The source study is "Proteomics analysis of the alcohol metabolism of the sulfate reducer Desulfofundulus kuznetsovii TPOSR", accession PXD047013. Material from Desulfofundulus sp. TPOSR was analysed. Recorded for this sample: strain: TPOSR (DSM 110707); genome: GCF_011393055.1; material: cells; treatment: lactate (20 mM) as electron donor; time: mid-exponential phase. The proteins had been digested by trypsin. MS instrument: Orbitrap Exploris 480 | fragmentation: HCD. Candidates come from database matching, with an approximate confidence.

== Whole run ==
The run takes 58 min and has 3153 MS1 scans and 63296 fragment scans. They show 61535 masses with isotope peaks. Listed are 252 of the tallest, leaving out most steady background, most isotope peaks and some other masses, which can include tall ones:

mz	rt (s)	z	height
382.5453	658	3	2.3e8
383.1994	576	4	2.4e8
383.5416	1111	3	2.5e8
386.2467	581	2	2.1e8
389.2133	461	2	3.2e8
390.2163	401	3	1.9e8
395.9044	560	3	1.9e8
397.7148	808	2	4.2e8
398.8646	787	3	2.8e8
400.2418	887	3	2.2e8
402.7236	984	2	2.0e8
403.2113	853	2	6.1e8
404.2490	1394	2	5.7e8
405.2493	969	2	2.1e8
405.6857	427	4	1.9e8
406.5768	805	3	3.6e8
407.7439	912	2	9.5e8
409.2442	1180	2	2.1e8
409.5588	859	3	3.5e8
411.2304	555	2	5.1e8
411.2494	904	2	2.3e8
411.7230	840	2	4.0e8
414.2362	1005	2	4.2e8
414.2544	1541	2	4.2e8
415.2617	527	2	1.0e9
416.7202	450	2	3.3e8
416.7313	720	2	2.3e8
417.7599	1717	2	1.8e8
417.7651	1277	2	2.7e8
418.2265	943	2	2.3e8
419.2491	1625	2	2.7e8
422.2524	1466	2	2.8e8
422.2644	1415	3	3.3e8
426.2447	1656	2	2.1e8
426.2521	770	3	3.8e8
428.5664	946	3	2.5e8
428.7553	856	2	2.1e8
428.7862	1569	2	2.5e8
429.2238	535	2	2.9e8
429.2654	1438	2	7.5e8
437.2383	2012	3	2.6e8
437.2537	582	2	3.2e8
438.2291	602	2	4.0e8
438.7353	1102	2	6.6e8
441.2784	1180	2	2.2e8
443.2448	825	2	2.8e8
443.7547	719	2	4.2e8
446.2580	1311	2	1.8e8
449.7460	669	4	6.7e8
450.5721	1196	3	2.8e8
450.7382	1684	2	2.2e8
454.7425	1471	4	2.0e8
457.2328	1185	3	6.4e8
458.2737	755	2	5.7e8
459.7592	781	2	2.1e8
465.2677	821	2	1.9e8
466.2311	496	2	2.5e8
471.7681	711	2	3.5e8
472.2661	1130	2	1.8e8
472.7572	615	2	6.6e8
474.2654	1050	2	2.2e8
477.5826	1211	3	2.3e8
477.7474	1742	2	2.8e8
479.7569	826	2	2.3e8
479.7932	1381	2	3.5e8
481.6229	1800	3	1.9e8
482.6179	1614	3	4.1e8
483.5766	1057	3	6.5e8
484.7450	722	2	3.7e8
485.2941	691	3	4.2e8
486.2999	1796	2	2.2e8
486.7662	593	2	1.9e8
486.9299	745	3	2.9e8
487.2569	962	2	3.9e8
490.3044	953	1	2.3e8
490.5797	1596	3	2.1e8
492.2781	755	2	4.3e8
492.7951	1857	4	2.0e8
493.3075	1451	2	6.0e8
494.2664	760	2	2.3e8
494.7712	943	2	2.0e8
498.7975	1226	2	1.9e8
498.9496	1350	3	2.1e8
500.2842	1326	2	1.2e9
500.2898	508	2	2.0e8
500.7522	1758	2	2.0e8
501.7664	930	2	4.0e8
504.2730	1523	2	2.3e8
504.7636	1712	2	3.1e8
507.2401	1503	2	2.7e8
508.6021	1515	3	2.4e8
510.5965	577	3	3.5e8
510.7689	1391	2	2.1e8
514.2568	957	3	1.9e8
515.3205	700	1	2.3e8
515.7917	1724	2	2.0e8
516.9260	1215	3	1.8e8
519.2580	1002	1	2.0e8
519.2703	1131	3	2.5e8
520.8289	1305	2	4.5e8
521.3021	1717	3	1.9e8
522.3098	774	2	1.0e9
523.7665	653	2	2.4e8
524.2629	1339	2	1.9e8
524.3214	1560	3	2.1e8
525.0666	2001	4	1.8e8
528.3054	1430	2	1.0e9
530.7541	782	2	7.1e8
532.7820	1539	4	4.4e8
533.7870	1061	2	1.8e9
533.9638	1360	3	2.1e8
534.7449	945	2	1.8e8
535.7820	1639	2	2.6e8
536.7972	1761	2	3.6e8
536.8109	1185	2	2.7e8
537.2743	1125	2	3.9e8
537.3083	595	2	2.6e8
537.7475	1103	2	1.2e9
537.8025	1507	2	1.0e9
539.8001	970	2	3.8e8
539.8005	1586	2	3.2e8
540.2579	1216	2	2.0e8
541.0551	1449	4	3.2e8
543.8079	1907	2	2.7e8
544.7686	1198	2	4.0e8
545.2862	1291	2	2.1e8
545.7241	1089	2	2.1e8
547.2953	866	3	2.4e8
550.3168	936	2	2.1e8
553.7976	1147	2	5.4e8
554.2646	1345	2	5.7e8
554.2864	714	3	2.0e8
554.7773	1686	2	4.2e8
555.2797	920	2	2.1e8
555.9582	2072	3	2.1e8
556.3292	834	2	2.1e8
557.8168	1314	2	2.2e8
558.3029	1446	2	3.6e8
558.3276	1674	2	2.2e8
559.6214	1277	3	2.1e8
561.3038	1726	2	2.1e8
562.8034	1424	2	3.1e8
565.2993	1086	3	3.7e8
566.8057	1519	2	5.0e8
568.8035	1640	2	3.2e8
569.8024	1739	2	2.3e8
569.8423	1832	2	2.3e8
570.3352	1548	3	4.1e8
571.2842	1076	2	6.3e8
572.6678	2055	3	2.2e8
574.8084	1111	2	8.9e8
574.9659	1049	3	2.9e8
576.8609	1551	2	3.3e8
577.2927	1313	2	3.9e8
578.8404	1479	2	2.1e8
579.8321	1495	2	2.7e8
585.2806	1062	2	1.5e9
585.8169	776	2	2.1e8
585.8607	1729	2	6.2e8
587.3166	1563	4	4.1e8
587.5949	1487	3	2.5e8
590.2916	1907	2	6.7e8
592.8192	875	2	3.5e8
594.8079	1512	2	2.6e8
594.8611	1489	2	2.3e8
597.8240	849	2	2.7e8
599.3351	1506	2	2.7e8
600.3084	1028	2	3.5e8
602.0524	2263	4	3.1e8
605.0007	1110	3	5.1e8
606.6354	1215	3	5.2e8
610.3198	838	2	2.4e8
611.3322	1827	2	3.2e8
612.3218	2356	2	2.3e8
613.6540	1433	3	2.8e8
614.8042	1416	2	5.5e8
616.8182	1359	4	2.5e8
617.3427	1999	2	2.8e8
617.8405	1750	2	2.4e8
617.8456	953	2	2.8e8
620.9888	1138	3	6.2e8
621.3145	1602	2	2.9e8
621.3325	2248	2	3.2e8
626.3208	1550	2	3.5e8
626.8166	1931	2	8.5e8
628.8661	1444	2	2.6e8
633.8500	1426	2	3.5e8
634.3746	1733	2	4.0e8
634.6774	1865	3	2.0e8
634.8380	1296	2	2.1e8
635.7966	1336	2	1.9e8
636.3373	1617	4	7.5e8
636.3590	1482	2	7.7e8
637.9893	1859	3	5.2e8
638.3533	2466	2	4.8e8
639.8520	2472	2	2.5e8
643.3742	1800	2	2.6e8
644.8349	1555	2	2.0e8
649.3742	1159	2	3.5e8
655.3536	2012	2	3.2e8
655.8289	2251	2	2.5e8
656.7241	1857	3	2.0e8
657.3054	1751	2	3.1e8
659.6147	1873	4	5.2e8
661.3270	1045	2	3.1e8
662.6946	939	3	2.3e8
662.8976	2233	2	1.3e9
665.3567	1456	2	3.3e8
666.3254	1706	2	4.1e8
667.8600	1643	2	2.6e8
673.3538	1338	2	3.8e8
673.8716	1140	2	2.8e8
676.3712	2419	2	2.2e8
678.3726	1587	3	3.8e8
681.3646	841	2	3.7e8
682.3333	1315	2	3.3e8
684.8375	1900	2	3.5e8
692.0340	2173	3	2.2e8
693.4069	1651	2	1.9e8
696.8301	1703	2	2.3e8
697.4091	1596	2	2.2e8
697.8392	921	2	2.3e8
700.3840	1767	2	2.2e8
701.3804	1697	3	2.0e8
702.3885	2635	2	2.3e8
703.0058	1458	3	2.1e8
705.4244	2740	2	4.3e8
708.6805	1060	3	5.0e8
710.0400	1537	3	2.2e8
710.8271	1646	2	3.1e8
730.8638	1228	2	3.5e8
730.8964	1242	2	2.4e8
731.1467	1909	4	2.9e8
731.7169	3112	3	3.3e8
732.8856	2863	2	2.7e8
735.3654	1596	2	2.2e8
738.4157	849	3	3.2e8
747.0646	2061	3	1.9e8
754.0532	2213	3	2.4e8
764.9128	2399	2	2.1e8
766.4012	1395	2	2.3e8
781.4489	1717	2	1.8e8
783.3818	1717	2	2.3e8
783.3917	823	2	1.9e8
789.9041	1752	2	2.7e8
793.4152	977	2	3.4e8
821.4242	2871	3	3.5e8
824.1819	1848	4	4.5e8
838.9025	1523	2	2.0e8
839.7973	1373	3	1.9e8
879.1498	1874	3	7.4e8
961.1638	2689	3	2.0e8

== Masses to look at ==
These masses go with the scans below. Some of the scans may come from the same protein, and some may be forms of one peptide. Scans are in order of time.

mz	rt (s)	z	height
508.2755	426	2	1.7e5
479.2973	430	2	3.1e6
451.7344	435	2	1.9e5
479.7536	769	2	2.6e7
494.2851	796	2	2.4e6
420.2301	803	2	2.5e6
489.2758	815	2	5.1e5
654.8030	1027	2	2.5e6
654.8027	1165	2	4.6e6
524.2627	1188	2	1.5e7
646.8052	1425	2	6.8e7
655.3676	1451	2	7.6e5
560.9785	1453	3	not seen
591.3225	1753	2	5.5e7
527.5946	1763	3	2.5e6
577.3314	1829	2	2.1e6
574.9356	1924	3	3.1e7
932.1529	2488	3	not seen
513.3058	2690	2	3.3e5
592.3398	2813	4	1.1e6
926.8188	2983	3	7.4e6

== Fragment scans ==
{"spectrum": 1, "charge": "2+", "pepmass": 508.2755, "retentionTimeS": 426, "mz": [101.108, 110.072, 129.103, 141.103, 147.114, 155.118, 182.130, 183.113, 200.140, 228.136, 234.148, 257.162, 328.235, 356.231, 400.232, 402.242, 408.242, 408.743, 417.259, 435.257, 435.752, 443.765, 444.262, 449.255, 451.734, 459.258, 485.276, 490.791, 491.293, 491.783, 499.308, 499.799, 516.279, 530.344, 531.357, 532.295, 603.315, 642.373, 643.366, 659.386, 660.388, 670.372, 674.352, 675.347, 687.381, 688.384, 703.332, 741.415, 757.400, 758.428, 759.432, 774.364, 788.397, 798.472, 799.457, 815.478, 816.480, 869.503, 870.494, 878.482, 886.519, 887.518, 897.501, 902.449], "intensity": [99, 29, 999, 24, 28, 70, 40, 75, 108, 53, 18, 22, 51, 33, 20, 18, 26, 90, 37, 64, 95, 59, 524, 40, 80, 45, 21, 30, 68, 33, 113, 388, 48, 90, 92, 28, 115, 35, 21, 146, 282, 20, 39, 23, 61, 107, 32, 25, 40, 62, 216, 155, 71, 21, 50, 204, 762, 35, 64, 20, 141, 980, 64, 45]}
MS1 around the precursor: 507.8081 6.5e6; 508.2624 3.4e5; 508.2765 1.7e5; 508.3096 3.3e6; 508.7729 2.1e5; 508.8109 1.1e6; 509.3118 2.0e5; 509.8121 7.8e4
Rank 1: IKADEGPASK (prob. 90%)
Marked peaks:
  147.114 y1
  234.148 y2
  402.242 y4
  459.258 y5
  703.332 y7
  774.364 y8
  902.449 y9
  451.734 y9^2
  129.103 y1-H2O
  101.108 imm(K)
Probable co-eluting peptide: KAGVEINRK [z=2] - b2 200.140, b3 257.162, b4 356.231, y3 417.259, b5 485.276, y4 530.344, y5 659.386, y7 815.478, y8 886.519

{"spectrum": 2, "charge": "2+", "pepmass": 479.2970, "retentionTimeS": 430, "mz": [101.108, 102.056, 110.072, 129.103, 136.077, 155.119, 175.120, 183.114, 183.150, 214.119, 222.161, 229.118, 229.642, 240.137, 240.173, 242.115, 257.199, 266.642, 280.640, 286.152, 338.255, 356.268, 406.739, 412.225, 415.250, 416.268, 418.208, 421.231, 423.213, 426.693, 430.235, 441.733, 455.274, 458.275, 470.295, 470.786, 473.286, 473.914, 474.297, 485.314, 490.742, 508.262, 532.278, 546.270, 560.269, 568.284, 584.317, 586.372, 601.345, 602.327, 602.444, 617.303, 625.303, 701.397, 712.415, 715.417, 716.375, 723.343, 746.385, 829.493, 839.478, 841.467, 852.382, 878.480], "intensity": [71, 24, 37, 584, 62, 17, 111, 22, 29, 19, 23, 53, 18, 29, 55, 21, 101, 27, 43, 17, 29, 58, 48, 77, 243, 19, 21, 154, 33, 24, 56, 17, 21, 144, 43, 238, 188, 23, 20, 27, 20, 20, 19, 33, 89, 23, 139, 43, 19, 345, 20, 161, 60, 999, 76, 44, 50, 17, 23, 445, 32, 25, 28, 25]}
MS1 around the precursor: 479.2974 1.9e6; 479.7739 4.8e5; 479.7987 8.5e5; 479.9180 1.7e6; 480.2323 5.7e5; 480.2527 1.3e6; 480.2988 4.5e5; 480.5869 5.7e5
Rank 1: KKVEGLQR (prob. 99%)
Marked peaks:
  175.120 y1
  416.268 y3
  473.286 y4
  602.327 y5
  701.397 y6
  829.493 y7
  415.250 y7^2
  257.199 b2
  356.268 b3
  485.314 b4
  286.152 y2-NH3
  455.274 y4-H2O
  584.317 y5-H2O
  406.739 y7-NH3^2
  240.173 b2-NH3
  338.255 b3-H2O
  101.108 a1
  470.295 parent-H2O^2
  470.786 parent-NH3^2
  229.118 internal VE
  102.056 imm(E)
Probable co-eluting peptide: RHEHYEKPSVR [z=3] - b3 423.213, y4 458.275, b4 560.269, y5 586.372, y6 715.417, b6 852.382, y7 878.480

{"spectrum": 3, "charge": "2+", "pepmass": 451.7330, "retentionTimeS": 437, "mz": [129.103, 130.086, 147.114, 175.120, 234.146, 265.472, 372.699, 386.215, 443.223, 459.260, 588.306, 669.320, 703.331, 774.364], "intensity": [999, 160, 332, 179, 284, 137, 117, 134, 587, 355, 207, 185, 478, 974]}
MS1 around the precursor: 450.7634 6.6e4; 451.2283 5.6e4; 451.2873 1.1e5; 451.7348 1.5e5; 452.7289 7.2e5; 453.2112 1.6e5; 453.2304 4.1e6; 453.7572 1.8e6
Relative to scan 1, the neutral mass is about 113.09 Da lighter. The peaks in common include scan 1's y1, y2, y5, y7 and y8.
Rank 1: KADEGPASK (prob. 99%)
Marked peaks:
  147.114 y1
  234.146 y2
  459.260 y5
  588.306 y6
  703.331 y7
  774.364 y8
  669.320 b7
  129.103 y1-H2O
  130.086 y1-NH3
  443.223 parent-NH3^2

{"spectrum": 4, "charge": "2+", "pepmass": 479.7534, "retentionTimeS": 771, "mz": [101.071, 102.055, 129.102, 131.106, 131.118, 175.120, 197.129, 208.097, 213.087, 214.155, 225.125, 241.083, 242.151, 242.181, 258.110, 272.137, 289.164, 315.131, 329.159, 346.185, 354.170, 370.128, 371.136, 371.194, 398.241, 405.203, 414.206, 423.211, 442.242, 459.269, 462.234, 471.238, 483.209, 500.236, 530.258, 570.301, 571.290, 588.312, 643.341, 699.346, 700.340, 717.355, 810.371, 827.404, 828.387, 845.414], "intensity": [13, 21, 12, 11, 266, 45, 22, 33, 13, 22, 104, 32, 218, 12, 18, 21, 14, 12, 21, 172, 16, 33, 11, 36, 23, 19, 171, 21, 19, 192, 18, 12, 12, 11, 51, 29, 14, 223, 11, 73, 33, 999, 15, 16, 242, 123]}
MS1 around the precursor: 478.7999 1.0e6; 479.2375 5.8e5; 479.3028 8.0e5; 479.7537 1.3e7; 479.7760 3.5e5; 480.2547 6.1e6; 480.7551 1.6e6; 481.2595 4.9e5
Rank 1: LQEELGNR (prob. 99%)
Marked peaks:
  175.120 y1
  289.164 y2
  346.185 y3
  459.269 y4
  588.312 y5
  717.355 y6
  845.414 y7
  423.211 y7^2
  242.151 b2
  371.194 b3
  500.236 b4
  272.137 y2-NH3
  329.159 y3-NH3
  442.242 y4-NH3
  570.301 y5-H2O
  571.290 y5-NH3
  699.346 y6-H2O
  827.404 y7-H2O
  828.387 y7-NH3
  414.206 y7-H2O^2
  225.125 b2-NH3
  354.170 b3-NH3
  483.209 b4-NH3
  214.155 a2
  471.238 parent-NH3^2
  258.110 internal QE
  101.071 imm(Q)
  102.055 imm(E)

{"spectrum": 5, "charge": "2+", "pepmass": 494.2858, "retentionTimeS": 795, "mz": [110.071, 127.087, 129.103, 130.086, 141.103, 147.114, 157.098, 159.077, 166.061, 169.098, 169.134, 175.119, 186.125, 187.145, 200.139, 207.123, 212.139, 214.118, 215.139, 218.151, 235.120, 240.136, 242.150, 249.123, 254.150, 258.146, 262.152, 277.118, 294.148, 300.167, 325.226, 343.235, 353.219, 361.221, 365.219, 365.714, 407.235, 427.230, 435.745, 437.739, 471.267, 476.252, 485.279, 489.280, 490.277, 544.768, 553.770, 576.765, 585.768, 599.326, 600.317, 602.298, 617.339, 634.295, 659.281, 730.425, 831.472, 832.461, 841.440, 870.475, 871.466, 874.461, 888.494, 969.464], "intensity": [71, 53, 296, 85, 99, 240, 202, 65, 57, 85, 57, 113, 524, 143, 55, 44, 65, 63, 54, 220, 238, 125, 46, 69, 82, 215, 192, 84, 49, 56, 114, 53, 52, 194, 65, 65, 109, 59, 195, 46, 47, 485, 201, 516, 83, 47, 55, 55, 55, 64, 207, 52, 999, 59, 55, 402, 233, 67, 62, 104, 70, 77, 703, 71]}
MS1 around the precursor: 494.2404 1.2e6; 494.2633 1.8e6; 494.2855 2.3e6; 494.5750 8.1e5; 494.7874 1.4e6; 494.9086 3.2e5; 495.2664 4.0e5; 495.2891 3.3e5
Rank 1: VGTLQQVSR (prob. 99%)
Marked peaks:
  175.119 y1
  262.152 y2
  361.221 y3
  489.280 y4
  617.339 y5
  730.425 y6
  365.714 y6^2
  831.472 y7
  888.494 y8
  157.098 b2
  258.146 b3
  471.267 y4-H2O
  599.326 y5-H2O
  600.317 y5-NH3
  300.167 y5-H2O^2
  407.235 y7-H2O^2
  870.475 y8-H2O
  871.466 y8-NH3
  435.745 y8-H2O^2
  240.136 b3-H2O
  353.219 b4-H2O
  129.103 a2
  485.279 parent-H2O^2
  159.077 internal GT
  187.145 internal TL-CO
  215.139 internal TL
  242.150 internal LQ

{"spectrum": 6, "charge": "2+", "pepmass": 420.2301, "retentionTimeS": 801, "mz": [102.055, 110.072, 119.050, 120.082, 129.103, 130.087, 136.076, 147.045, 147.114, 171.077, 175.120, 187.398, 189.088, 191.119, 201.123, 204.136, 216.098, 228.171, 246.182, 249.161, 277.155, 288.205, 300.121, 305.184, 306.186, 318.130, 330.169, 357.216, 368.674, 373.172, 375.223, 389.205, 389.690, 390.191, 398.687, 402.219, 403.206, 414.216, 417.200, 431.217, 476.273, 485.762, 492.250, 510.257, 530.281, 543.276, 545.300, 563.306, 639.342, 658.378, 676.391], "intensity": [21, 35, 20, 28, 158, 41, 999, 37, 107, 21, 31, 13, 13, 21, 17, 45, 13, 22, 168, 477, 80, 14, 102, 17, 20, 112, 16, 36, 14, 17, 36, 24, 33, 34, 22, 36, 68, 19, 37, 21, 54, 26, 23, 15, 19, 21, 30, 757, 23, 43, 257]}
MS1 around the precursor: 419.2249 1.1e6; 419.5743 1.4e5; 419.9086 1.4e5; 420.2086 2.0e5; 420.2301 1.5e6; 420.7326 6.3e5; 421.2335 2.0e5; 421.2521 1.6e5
Rank 1: YLSTEVK (prob. 99%)
Marked peaks:
  147.114 y1
  246.182 y2
  375.223 y3
  476.273 y4
  563.306 y5
  676.391 y6
  277.155 b2
  129.103 y1-H2O
  130.087 y1-NH3
  228.171 y2-H2O
  357.216 y3-H2O
  545.300 y5-H2O
  658.378 y6-H2O
  249.161 a2
  171.077 internal ST-H2O
  189.088 internal ST
  201.123 internal LS
  300.121 internal STE-H2O
  318.130 internal STE
  330.169 internal TEV
  417.200 internal STEV
  431.217 internal LSTE
  102.055 imm(E)
  136.076 imm(Y)

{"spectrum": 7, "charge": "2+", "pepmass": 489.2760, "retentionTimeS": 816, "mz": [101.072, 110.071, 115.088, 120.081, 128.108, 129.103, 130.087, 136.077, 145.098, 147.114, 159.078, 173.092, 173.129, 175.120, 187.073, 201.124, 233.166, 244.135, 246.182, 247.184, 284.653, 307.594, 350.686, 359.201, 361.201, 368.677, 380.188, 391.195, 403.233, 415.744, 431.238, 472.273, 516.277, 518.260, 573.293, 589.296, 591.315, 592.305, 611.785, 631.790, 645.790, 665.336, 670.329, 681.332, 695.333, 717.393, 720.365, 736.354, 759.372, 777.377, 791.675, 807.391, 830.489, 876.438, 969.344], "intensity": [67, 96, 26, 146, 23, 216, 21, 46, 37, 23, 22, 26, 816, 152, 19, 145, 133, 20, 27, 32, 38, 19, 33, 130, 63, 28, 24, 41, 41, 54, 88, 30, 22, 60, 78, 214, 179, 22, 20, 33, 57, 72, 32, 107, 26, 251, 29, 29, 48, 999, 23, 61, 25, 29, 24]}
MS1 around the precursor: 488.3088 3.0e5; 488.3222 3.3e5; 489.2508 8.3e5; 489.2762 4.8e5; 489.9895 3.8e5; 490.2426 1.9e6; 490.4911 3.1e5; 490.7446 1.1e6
Rank 1: FLKADVER (prob. 95%)
Marked peaks:
  175.120 y1
  403.233 y3
  518.260 y4
  589.296 y5
  717.393 y6
  359.201 y6^2
  415.744 y7^2
  350.686 y6-NH3^2
  233.166 a2
  120.081 imm(F)

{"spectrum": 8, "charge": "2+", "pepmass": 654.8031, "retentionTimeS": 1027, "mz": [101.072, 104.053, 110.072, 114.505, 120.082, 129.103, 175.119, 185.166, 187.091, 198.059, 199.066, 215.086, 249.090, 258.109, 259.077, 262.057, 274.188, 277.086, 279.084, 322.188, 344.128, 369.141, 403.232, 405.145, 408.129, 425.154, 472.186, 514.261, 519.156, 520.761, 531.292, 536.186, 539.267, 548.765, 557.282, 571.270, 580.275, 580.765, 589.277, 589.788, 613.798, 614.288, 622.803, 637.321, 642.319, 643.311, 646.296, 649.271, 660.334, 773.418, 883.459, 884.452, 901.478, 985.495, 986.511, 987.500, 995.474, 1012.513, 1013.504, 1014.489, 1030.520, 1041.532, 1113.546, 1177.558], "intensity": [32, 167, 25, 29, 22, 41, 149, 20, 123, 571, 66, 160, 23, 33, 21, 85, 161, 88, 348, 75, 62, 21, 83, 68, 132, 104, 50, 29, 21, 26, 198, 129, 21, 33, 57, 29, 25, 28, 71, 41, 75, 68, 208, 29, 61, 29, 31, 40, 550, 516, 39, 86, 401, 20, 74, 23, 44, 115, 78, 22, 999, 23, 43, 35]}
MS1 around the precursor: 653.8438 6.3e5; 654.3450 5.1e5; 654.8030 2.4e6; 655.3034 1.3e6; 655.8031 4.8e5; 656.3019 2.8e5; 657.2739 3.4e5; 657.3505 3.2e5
Rank 1: MM[Oxidation]EQIEQEVR (prob. 98%)
Marked peaks:
  175.119 y1
  274.188 y2
  403.232 y3
  531.292 y4
  660.334 y5
  773.418 y6
  901.478 y7
  1030.520 y8
  1177.558 y9
  589.277 y9^2
  279.084 b2
  408.129 b3
  536.186 b4
  649.271 b5
  514.261 y4-NH3
  642.319 y5-H2O
  643.311 y5-NH3
  883.459 y7-H2O
  884.452 y7-NH3
  1012.513 y8-H2O
  557.282 y9-CH4SO^2
  580.275 y9-H2O^2
  580.765 y9-NH3^2
  215.086 b2-CH4SO
  344.128 b3-CH4SO
  472.186 b4-CH4SO
  519.156 b4-NH3
  622.803 parent-CH4SO^2
  249.090 internal M[Oxidation]E-CO
  258.109 internal EQ
  259.077 internal M[Oxidation]E-H2O
  277.086 internal M[Oxidation]E
  405.145 internal M[Oxidation]EQ
  101.072 imm(Q)
  104.053 imm(M)

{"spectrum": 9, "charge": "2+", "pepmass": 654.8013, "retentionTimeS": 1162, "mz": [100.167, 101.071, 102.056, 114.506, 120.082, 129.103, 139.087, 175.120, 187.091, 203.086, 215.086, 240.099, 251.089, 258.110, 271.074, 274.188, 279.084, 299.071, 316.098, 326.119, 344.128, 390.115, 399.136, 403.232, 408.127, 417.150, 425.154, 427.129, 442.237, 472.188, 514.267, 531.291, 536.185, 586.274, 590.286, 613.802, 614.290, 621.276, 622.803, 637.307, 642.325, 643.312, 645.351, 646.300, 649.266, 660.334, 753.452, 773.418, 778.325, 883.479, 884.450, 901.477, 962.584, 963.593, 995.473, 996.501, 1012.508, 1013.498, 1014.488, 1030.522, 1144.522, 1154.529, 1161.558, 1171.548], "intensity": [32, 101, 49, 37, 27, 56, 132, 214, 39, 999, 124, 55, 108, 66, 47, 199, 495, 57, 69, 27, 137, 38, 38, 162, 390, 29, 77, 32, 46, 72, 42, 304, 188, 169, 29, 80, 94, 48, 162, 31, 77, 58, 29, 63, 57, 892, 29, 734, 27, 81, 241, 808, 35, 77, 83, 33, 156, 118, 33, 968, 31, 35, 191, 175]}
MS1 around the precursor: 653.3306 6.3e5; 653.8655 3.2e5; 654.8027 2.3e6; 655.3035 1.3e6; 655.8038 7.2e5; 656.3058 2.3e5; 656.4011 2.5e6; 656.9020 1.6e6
Same precursor as scan 8, but 2 min later. A modification may sit on another residue here, which would move the fragments between the two sites. Recurring here: scan 8's y1, y2, y3, y4, y5, y6, y7 and y8.
Rank 1: M[Oxidation]MEQIEQEVR (prob. 95%)
Marked peaks:
  175.120 y1
  274.188 y2
  403.232 y3
  531.291 y4
  660.334 y5
  773.418 y6
  901.477 y7
  1030.522 y8
  1161.558 y9
  279.084 b2
  408.127 b3
  536.185 b4
  649.266 b5
  514.267 y4-NH3
  642.325 y5-H2O
  643.312 y5-NH3
  884.450 y7-NH3
  442.237 y7-H2O^2
  1012.508 y8-H2O
  1013.498 y8-NH3
  215.086 b2-CH4SO
  344.128 b3-CH4SO
  390.115 b3-H2O
  472.188 b4-CH4SO
  251.089 a2
  621.276 a5
  622.803 parent-CH4SO^2
  240.099 internal EQ-H2O
  258.110 internal EQ
  101.071 imm(Q)
  102.056 imm(E)

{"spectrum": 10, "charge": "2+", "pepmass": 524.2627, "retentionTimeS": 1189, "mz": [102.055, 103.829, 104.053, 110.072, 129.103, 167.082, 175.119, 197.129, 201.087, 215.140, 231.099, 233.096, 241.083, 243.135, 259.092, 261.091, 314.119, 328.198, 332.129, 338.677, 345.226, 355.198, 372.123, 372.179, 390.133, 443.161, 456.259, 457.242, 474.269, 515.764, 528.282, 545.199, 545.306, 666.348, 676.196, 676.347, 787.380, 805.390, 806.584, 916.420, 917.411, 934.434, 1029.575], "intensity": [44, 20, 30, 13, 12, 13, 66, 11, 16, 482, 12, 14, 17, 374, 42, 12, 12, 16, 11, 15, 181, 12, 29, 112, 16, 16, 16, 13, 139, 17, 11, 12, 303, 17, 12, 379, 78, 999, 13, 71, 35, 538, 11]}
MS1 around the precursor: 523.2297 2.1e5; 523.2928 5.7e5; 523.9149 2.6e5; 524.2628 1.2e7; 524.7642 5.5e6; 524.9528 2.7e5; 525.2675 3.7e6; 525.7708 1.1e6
Rank 1: no peptide assigned

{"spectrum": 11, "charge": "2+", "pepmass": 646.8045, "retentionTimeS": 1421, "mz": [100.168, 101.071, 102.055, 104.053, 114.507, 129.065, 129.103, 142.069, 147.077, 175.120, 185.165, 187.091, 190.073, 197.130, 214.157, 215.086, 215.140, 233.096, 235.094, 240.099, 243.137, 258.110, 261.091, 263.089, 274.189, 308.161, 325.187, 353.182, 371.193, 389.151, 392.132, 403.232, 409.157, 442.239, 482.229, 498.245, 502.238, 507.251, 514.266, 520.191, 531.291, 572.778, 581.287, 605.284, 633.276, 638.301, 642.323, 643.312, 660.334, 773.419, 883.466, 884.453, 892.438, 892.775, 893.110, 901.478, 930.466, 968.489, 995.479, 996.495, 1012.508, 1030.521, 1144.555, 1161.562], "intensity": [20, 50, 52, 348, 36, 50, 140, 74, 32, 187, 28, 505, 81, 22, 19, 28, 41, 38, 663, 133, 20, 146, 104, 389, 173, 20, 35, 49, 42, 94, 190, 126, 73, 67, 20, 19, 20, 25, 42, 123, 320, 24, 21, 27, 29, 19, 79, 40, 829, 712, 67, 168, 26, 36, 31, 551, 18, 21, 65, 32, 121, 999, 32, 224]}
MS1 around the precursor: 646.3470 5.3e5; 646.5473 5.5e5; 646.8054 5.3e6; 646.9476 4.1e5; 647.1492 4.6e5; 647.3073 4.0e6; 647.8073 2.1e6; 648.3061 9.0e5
Relative to scan 9, the neutral mass is about 15.99 Da lighter. The peaks in common include that scan's y2, y3, y4, y5, y6, y7, y8 and y9. Moved by the same mass: that scan's b2 to 263.089, b3 to 392.132, b4 to 520.191, b5 to 633.276.
Rank 1: MMEQIEQEVR (prob. 99%)
Marked peaks:
  175.120 y1
  274.189 y2
  403.232 y3
  531.291 y4
  660.334 y5
  773.419 y6
  901.478 y7
  1030.521 y8
  1161.562 y9
  581.287 y9^2
  263.089 b2
  392.132 b3
  520.191 b4
  633.276 b5
  514.266 y4-NH3
  642.323 y5-H2O
  643.312 y5-NH3
  883.466 y7-H2O
  884.453 y7-NH3
  442.239 y7-H2O^2
  1012.508 y8-H2O
  507.251 y8-NH3^2
  235.094 a2
  605.284 a5
  215.140 internal IE-CO
  233.096 internal ME-CO
  240.099 internal EQ-H2O
  243.137 internal IE
  258.110 internal EQ
  261.091 internal ME
  353.182 internal EQI-H2O
  371.193 internal EQI
  389.151 internal MEQ
  502.238 internal MEQI
  101.071 imm(Q)
  102.055 imm(E)
  104.053 imm(M)

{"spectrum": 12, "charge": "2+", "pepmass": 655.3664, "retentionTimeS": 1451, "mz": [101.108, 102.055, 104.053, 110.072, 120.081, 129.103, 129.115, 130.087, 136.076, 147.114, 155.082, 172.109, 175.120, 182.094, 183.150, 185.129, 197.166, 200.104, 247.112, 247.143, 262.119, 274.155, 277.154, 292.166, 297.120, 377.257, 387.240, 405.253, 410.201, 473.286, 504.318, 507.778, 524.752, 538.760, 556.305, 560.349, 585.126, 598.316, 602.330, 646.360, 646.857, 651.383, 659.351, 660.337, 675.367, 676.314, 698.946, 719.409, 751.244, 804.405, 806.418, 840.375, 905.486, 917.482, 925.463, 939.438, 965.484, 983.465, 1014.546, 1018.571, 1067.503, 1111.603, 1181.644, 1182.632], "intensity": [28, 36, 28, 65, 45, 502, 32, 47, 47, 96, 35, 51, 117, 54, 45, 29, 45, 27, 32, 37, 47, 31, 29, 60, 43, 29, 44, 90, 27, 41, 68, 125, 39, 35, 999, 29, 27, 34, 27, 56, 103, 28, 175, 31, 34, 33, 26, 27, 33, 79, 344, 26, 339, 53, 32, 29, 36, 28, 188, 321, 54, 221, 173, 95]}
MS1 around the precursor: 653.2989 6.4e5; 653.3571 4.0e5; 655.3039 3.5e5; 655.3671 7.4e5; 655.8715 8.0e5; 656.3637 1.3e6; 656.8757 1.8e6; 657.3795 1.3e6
Rank 1: KYIVFGEGQIR (prob. 90%)
Marked peaks:
  175.120 y1
  473.286 y4
  602.330 y5
  659.351 y6
  806.418 y7
  905.486 y8
  1018.571 y9
  1181.644 y10
  292.166 b2
  405.253 b3
  504.318 b4
  651.383 b5
  274.155 b2-H2O
  387.240 b3-H2O
  101.108 a1
  377.257 a3
  646.360 parent-H2O^2
  646.857 parent-NH3^2
  102.055 imm(E)
  120.081 imm(F)
  129.115 imm(R)
  136.076 imm(Y)

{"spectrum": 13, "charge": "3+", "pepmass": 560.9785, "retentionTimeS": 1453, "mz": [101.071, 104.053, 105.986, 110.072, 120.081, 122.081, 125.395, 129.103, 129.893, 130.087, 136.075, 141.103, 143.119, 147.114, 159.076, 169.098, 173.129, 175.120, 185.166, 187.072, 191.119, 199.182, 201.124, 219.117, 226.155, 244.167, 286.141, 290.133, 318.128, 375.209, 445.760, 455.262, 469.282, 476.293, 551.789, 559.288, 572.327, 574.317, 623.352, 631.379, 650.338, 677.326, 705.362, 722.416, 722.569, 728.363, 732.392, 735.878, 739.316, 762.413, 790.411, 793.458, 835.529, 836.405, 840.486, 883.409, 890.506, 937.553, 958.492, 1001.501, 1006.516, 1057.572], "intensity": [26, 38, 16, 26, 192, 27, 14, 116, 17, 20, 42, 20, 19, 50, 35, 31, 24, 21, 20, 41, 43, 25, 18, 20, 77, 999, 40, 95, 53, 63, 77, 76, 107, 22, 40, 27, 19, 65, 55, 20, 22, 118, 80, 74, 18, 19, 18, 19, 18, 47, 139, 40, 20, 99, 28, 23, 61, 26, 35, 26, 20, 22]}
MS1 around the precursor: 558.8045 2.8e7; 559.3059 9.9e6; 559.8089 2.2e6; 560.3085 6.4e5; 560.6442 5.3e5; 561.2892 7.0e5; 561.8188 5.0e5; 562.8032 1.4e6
Rank 1: VRYEELPAVFSNKK with an M+1 precursor (prob. 90%)
Marked peaks:
  147.114 y1
  623.352 y5
  722.416 y6
  793.458 y7
  890.506 y8
  445.760 y8^2
  677.326 b5
  790.411 b6
  958.492 b8
  1057.572 b9
  129.103 y1-H2O
  130.087 y1-NH3
  120.081 b2-NH3^2
  762.413 a6
  136.075 imm(Y)

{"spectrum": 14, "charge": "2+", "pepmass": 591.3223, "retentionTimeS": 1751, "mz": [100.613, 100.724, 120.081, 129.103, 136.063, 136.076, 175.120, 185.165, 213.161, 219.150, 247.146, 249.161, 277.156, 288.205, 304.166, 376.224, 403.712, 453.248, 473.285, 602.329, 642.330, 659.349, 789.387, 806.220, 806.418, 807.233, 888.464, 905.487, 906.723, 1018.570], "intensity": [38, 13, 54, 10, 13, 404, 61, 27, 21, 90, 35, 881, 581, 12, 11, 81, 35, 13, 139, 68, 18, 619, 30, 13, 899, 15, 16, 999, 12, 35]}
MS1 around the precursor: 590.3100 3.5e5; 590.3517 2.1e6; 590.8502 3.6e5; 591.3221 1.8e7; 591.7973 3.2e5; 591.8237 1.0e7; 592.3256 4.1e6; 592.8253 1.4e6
Relative to scan 12, the neutral mass is about 128.09 Da lighter. Recurring here: that scan's y1, y4, y5, y6, y7, y8 and y9. Shifted by that mass: that scan's b4 to 376.224 (b3 here).
Rank 1: YIVFGEGQIR (prob. 99%)
Marked peaks:
  175.120 y1
  288.205 y2
  473.285 y4
  602.329 y5
  659.349 y6
  806.418 y7
  403.712 y7^2
  905.487 y8
  453.248 y8^2
  1018.570 y9
  277.156 b2
  376.224 b3
  789.387 y7-NH3
  888.464 y8-NH3
  249.161 a2
  185.165 internal IV-CO
  213.161 internal IV
  219.150 internal VF-CO
  247.146 internal VF
  304.166 internal VFG
  120.081 imm(F)
  136.076 imm(Y)

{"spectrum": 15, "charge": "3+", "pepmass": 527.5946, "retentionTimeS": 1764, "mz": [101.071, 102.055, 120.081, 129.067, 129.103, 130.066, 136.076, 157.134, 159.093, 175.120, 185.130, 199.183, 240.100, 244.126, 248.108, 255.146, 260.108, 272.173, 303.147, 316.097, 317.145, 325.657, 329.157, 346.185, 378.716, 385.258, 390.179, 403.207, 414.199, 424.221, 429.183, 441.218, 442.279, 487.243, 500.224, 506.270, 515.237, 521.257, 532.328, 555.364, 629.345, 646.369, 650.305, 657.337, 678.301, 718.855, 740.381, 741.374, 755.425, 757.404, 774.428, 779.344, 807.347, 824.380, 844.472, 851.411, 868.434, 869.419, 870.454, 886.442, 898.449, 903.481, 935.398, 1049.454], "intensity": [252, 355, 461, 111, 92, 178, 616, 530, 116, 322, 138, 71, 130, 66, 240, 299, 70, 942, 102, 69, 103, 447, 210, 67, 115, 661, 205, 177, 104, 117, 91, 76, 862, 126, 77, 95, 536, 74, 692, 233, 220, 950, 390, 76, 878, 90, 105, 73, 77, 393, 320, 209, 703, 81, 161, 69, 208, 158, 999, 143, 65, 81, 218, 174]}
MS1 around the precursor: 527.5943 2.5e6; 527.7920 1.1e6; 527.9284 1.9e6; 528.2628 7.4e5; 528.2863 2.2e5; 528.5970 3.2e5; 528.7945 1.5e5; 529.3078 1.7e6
Rank 1: GRDWYEQNFIPR (prob. 99%)
Marked peaks:
  175.120 y1
  272.173 y2
  385.258 y3
  532.328 y4
  646.369 y5
  774.428 y6
  903.481 y7
  329.157 b3
  515.237 b4
  678.301 b5
  807.347 b6
  935.398 b7
  1049.454 b8
  255.146 y2-NH3
  629.345 y5-NH3
  757.404 y6-NH3
  886.442 y7-NH3
  487.243 a4
  650.305 a5
  390.179 internal QNF
  101.071 imm(Q)
  102.055 imm(E)
  120.081 imm(F)
  136.076 imm(Y)
  159.093 imm(W)

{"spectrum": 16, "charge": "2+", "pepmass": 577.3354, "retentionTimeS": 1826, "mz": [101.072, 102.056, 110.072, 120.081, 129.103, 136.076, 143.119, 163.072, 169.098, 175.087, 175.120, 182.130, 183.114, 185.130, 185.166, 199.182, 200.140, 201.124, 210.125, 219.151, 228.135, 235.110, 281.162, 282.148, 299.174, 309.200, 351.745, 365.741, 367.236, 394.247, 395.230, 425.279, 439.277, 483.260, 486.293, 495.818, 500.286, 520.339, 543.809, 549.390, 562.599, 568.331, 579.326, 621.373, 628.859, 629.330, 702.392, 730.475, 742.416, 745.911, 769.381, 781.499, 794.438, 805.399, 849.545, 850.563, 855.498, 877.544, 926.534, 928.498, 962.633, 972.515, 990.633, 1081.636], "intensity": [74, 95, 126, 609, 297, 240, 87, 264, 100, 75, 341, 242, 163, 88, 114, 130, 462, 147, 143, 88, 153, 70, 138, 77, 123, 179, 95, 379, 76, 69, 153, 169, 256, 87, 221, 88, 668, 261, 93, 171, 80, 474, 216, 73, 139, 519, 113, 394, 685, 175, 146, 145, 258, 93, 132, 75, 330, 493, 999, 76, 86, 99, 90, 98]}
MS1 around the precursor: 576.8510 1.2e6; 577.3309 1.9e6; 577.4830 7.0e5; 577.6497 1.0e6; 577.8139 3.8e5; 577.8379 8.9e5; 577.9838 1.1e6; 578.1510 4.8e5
Rank 1: QVALLEPLDR (prob. 99%)
Marked peaks:
  175.120 y1
  500.286 y4
  629.330 y5
  742.416 y6
  855.498 y7
  926.534 y8
  228.135 b2
  299.174 b3
  483.260 y4-NH3
  210.125 b2-H2O
  281.162 b3-H2O
  282.148 b3-NH3
  394.247 b4-H2O
  395.230 b4-NH3
  101.072 a1
  200.140 a2
  568.331 parent-H2O^2
  185.130 internal AL
  102.056 imm(E)

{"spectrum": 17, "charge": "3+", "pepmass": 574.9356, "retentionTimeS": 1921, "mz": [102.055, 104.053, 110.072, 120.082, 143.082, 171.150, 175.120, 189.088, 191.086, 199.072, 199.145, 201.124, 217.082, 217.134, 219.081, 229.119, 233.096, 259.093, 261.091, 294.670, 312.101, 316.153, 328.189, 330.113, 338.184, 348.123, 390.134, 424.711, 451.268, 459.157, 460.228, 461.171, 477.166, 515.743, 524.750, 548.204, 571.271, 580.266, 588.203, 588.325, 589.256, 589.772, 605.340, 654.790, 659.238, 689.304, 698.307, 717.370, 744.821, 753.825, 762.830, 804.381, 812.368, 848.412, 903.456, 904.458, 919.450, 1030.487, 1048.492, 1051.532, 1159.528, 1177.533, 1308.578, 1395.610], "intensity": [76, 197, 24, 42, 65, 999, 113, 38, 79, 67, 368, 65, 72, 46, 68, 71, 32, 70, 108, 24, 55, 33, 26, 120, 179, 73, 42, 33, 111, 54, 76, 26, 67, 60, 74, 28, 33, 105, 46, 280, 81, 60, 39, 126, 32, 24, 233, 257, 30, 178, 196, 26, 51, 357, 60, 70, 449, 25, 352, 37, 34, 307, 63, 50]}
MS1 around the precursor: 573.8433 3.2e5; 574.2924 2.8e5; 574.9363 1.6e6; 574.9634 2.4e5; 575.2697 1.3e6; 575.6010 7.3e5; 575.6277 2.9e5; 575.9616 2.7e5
Rank 1: VVESMEEAMEHIYR (prob. 99%)
Marked peaks:
  175.120 y1
  338.184 y2
  451.268 y3
  588.325 y4
  294.670 y4^2
  717.370 y5
  848.412 y6
  424.711 y6^2
  919.450 y7
  460.228 y7^2
  1048.492 y8
  524.750 y8^2
  1177.533 y9
  1308.578 y10
  654.790 y10^2
  1395.610 y11
  698.307 y11^2
  762.830 y12^2
  812.368 y13^2
  199.145 b2
  328.189 b3
  1030.487 y8-H2O
  515.743 y8-H2O^2
  1159.528 y9-H2O
  580.266 y9-H2O^2
  689.304 y11-H2O^2
  753.825 y12-H2O^2
  171.150 a2
  189.088 internal ES-CO
  191.086 internal SM-CO
  199.072 internal ES-H2O
  201.124 internal VE-CO
  217.082 internal ES
  219.081 internal SM
  229.119 internal VE
  233.096 internal ME-CO
  259.093 internal EE
  261.091 internal ME
  316.153 internal VES
  330.113 internal ESM-H2O
  348.123 internal ESM
  390.134 internal MEE
  461.171 internal MEEA
  477.166 internal ESME
  102.055 imm(E)
  104.053 imm(M)
  110.072 imm(H)

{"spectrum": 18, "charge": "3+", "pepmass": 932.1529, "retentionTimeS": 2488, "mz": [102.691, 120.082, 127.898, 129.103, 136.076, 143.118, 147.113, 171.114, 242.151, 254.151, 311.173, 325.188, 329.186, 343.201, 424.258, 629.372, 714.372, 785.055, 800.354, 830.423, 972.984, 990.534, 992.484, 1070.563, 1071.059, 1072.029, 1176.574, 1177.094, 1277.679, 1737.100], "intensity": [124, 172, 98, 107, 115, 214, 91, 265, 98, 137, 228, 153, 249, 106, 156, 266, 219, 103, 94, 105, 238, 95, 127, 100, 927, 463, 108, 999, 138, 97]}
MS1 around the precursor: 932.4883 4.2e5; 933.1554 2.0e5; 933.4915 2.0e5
Rank 1: AVASLPDPVGEVESM[Oxidation]WLRPN[Deamidated]GLQVGR (prob. 45%); else AVASLPDPVGEVESMW[Oxidation]LRPN[Deamidated]GLQVGR (prob. 35%); else AVASLPDPVGEVESMWLRP[Oxidation]N[Deamidated]GLQVGR (prob. 5%)
Too few site-determining ions to place the modification firmly.
Marked peaks (top candidate):
  629.372 y6
  830.423 y14^2
  972.984 y17^2
  1071.059 y19^2
  1177.094 y21^2
  171.114 b2
  242.151 b3
  329.186 b4
  311.173 b4-H2O
  424.258 b5-H2O
  143.118 a2
  254.151 internal PVG

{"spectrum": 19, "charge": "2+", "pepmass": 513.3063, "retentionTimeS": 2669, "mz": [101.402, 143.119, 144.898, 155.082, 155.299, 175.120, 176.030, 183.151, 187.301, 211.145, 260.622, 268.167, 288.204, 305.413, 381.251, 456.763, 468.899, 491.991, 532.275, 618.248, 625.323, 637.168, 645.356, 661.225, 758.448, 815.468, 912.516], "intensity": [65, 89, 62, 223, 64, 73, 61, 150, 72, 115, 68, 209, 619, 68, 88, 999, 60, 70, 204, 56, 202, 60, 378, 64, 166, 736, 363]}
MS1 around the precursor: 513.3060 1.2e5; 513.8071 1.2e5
Rank 1: LPGLLEDLR (prob. 99%)
Marked peaks:
  175.120 y1
  288.204 y2
  532.275 y4
  645.356 y5
  758.448 y6
  815.468 y7
  912.516 y8
  456.763 y8^2
  211.145 b2
  268.167 b3
  381.251 b4
  183.151 a2
  155.082 internal PG
  625.323 internal PGLLED

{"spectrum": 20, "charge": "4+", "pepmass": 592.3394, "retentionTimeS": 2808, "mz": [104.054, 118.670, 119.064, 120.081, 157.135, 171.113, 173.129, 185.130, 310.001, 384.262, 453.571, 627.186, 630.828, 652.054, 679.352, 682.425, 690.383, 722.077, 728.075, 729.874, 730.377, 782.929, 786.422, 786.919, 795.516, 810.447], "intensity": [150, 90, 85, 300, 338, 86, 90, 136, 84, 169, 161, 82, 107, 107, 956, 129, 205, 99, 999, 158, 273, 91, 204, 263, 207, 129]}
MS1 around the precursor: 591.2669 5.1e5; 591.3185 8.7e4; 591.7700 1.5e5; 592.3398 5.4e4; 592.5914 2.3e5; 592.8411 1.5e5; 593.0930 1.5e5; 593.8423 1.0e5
Rank 1: ALIDRLLLTPGRIED[Methyl]MAEGLR (prob. 15%); else ALIDRLLLTPGRIE[Methyl]DMAEGLR (prob. 5%); else ALIDRLLLTPGRIEDMAE[Methyl]GLR (prob. 5%); else ALIDRLLLTPGR[Methyl]IEDMAEGLR (prob. 5%)
Too few site-determining ions to place the modification firmly.
Marked peaks (top candidate):
  630.828 y11^2
  679.352 y12^2
  729.874 y13^2
  786.422 y14^2
  690.383 y18^3
  728.075 y19^3
  185.130 b2
  682.425 b6
  795.516 b7
  157.135 a2
  171.113 internal GL
  104.054 imm(M)
  730.377 y13^2 isotope
  786.919 y14^2 isotope

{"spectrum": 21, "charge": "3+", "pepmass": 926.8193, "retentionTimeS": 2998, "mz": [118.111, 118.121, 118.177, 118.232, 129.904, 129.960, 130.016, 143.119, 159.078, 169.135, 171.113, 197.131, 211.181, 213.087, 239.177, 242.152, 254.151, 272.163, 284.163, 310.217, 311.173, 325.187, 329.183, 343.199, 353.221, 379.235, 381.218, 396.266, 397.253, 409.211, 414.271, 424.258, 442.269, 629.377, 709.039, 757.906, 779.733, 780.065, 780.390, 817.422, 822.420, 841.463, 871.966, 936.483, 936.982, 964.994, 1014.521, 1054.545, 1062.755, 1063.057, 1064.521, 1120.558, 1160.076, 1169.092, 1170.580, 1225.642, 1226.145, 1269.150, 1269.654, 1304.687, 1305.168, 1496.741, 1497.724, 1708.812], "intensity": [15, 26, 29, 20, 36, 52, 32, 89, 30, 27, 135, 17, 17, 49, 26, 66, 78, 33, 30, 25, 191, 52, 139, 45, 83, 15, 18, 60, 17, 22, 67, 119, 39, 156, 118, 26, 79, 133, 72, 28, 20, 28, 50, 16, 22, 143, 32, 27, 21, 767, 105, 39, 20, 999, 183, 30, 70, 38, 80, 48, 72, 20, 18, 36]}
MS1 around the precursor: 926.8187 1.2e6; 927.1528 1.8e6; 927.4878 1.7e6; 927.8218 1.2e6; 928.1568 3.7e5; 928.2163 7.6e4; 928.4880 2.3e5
Rank 1: AVASLPDPVGEVESMWLRPN[Deamidated]GLQVGR (prob. 98%)
Marked peaks:
  629.377 y6
  841.463 y8
  757.906 y13^2
  822.420 y14^2
  871.966 y15^2
  936.483 y16^2
  964.994 y17^2
  1014.521 y18^2
  1063.057 y19^2
  1120.558 y20^2
  1169.092 y21^2
  1225.642 y22^2
  1269.150 y23^2
  1304.687 y24^2
  171.113 b2
  242.152 b3
  329.183 b4
  442.269 b5
  1054.545 y19-NH3^2
  1160.076 y21-H2O^2
  311.173 b4-H2O
  424.258 b5-H2O
  143.119 a2
  414.271 a5
  159.078 internal AS
  169.135 internal PV-CO
  197.131 internal PV
  213.087 internal PD
  254.151 internal PVG
  272.163 internal ASL
  409.211 internal PDPV
  936.982 y16^2 isotope
  1226.145 y22^2 isotope
  1269.654 y23^2 isotope

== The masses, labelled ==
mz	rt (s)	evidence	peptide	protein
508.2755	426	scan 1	IKADEGPASK	cooS
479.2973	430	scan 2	KKVEGLQR	Uncharacterized protein (A0A1M6JSQ7)
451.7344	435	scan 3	KADEGPASK	cooS
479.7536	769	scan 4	LQEELGNR	Nucleoid-associated protein SAMN02745219_02096 (A0A1M6HTV7)
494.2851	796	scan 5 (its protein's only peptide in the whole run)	VGTLQQVSR	G5 domain-containing protein (A0A1M6LTX7) (rests on one peptide)
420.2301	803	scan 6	YLSTEVK	proA
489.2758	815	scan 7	FLKADVER	Uncharacterized protein (A0A1M6JSQ7)
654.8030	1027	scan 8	MM[Oxidation]EQIEQEVR	proA
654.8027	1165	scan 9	M[Oxidation]MEQIEQEVR	proA
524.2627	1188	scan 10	not assigned	-
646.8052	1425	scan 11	MMEQIEQEVR	proA
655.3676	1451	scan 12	KYIVFGEGQIR	proA
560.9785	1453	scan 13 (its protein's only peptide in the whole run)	VRYEELPAVFSNKK with an M+1 precursor	arsB (rests on one peptide)
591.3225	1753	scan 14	YIVFGEGQIR	proA
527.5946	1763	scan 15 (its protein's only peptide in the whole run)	GRDWYEQNFIPR	arsB (rests on one peptide)
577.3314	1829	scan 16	QVALLEPLDR	Uncharacterized protein (A0A1M6JSQ7)
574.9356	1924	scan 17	VVESMEEAMEHIYR	proA
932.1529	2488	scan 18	AVASLPDPVGEVESM[Oxidation]WLRPN[Deamidated]GLQVGR (site uncertain)	proA
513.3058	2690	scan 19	LPGLLEDLR	proA
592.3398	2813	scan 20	ALIDRLLLTPGRIED[Methyl]MAEGLR (only a guess)	proA, if the peptide is right
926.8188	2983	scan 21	AVASLPDPVGEVESMWLRPN[Deamidated]GLQVGR	proA

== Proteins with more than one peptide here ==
- Scans 1 and 3: 2 peptides of Carbon monoxide dehydrogenase (cooS, A0A6N7ILX0, Desulfofundulus thermobenzoicus). These scans cover residues 78-87 of its 671 residues.
- Scans 2, 7 and 16: 3 peptides of Uncharacterized protein (SAMN02745219_02690, A0A1M6JSQ7, Desulfofundulus thermosubterraneus). These scans cover residues 51-58, 121-128 and 185-194 of its 216 residues.
- Scans 6, 8, 9, 11, 12, 14, 17, 18, 19 and 21: 7 peptides of Gamma-glutamyl phosphate reductase (proA, A0A1M6FHS5, Desulfofundulus thermosubterraneus). These scans cover residues 1-10, 25-31, 89-114, 277-285, 325-338 and 409-419 of its 420 residues. Scan 20 may belong here too.
- Scans 13 and 15: 2 peptides of ACR3 family arsenite efflux transporter (arsB, A0A6N7INH3, Desulfofundulus thermobenzoicus). These scans cover residues 68-81 and 213-224 of its 351 residues.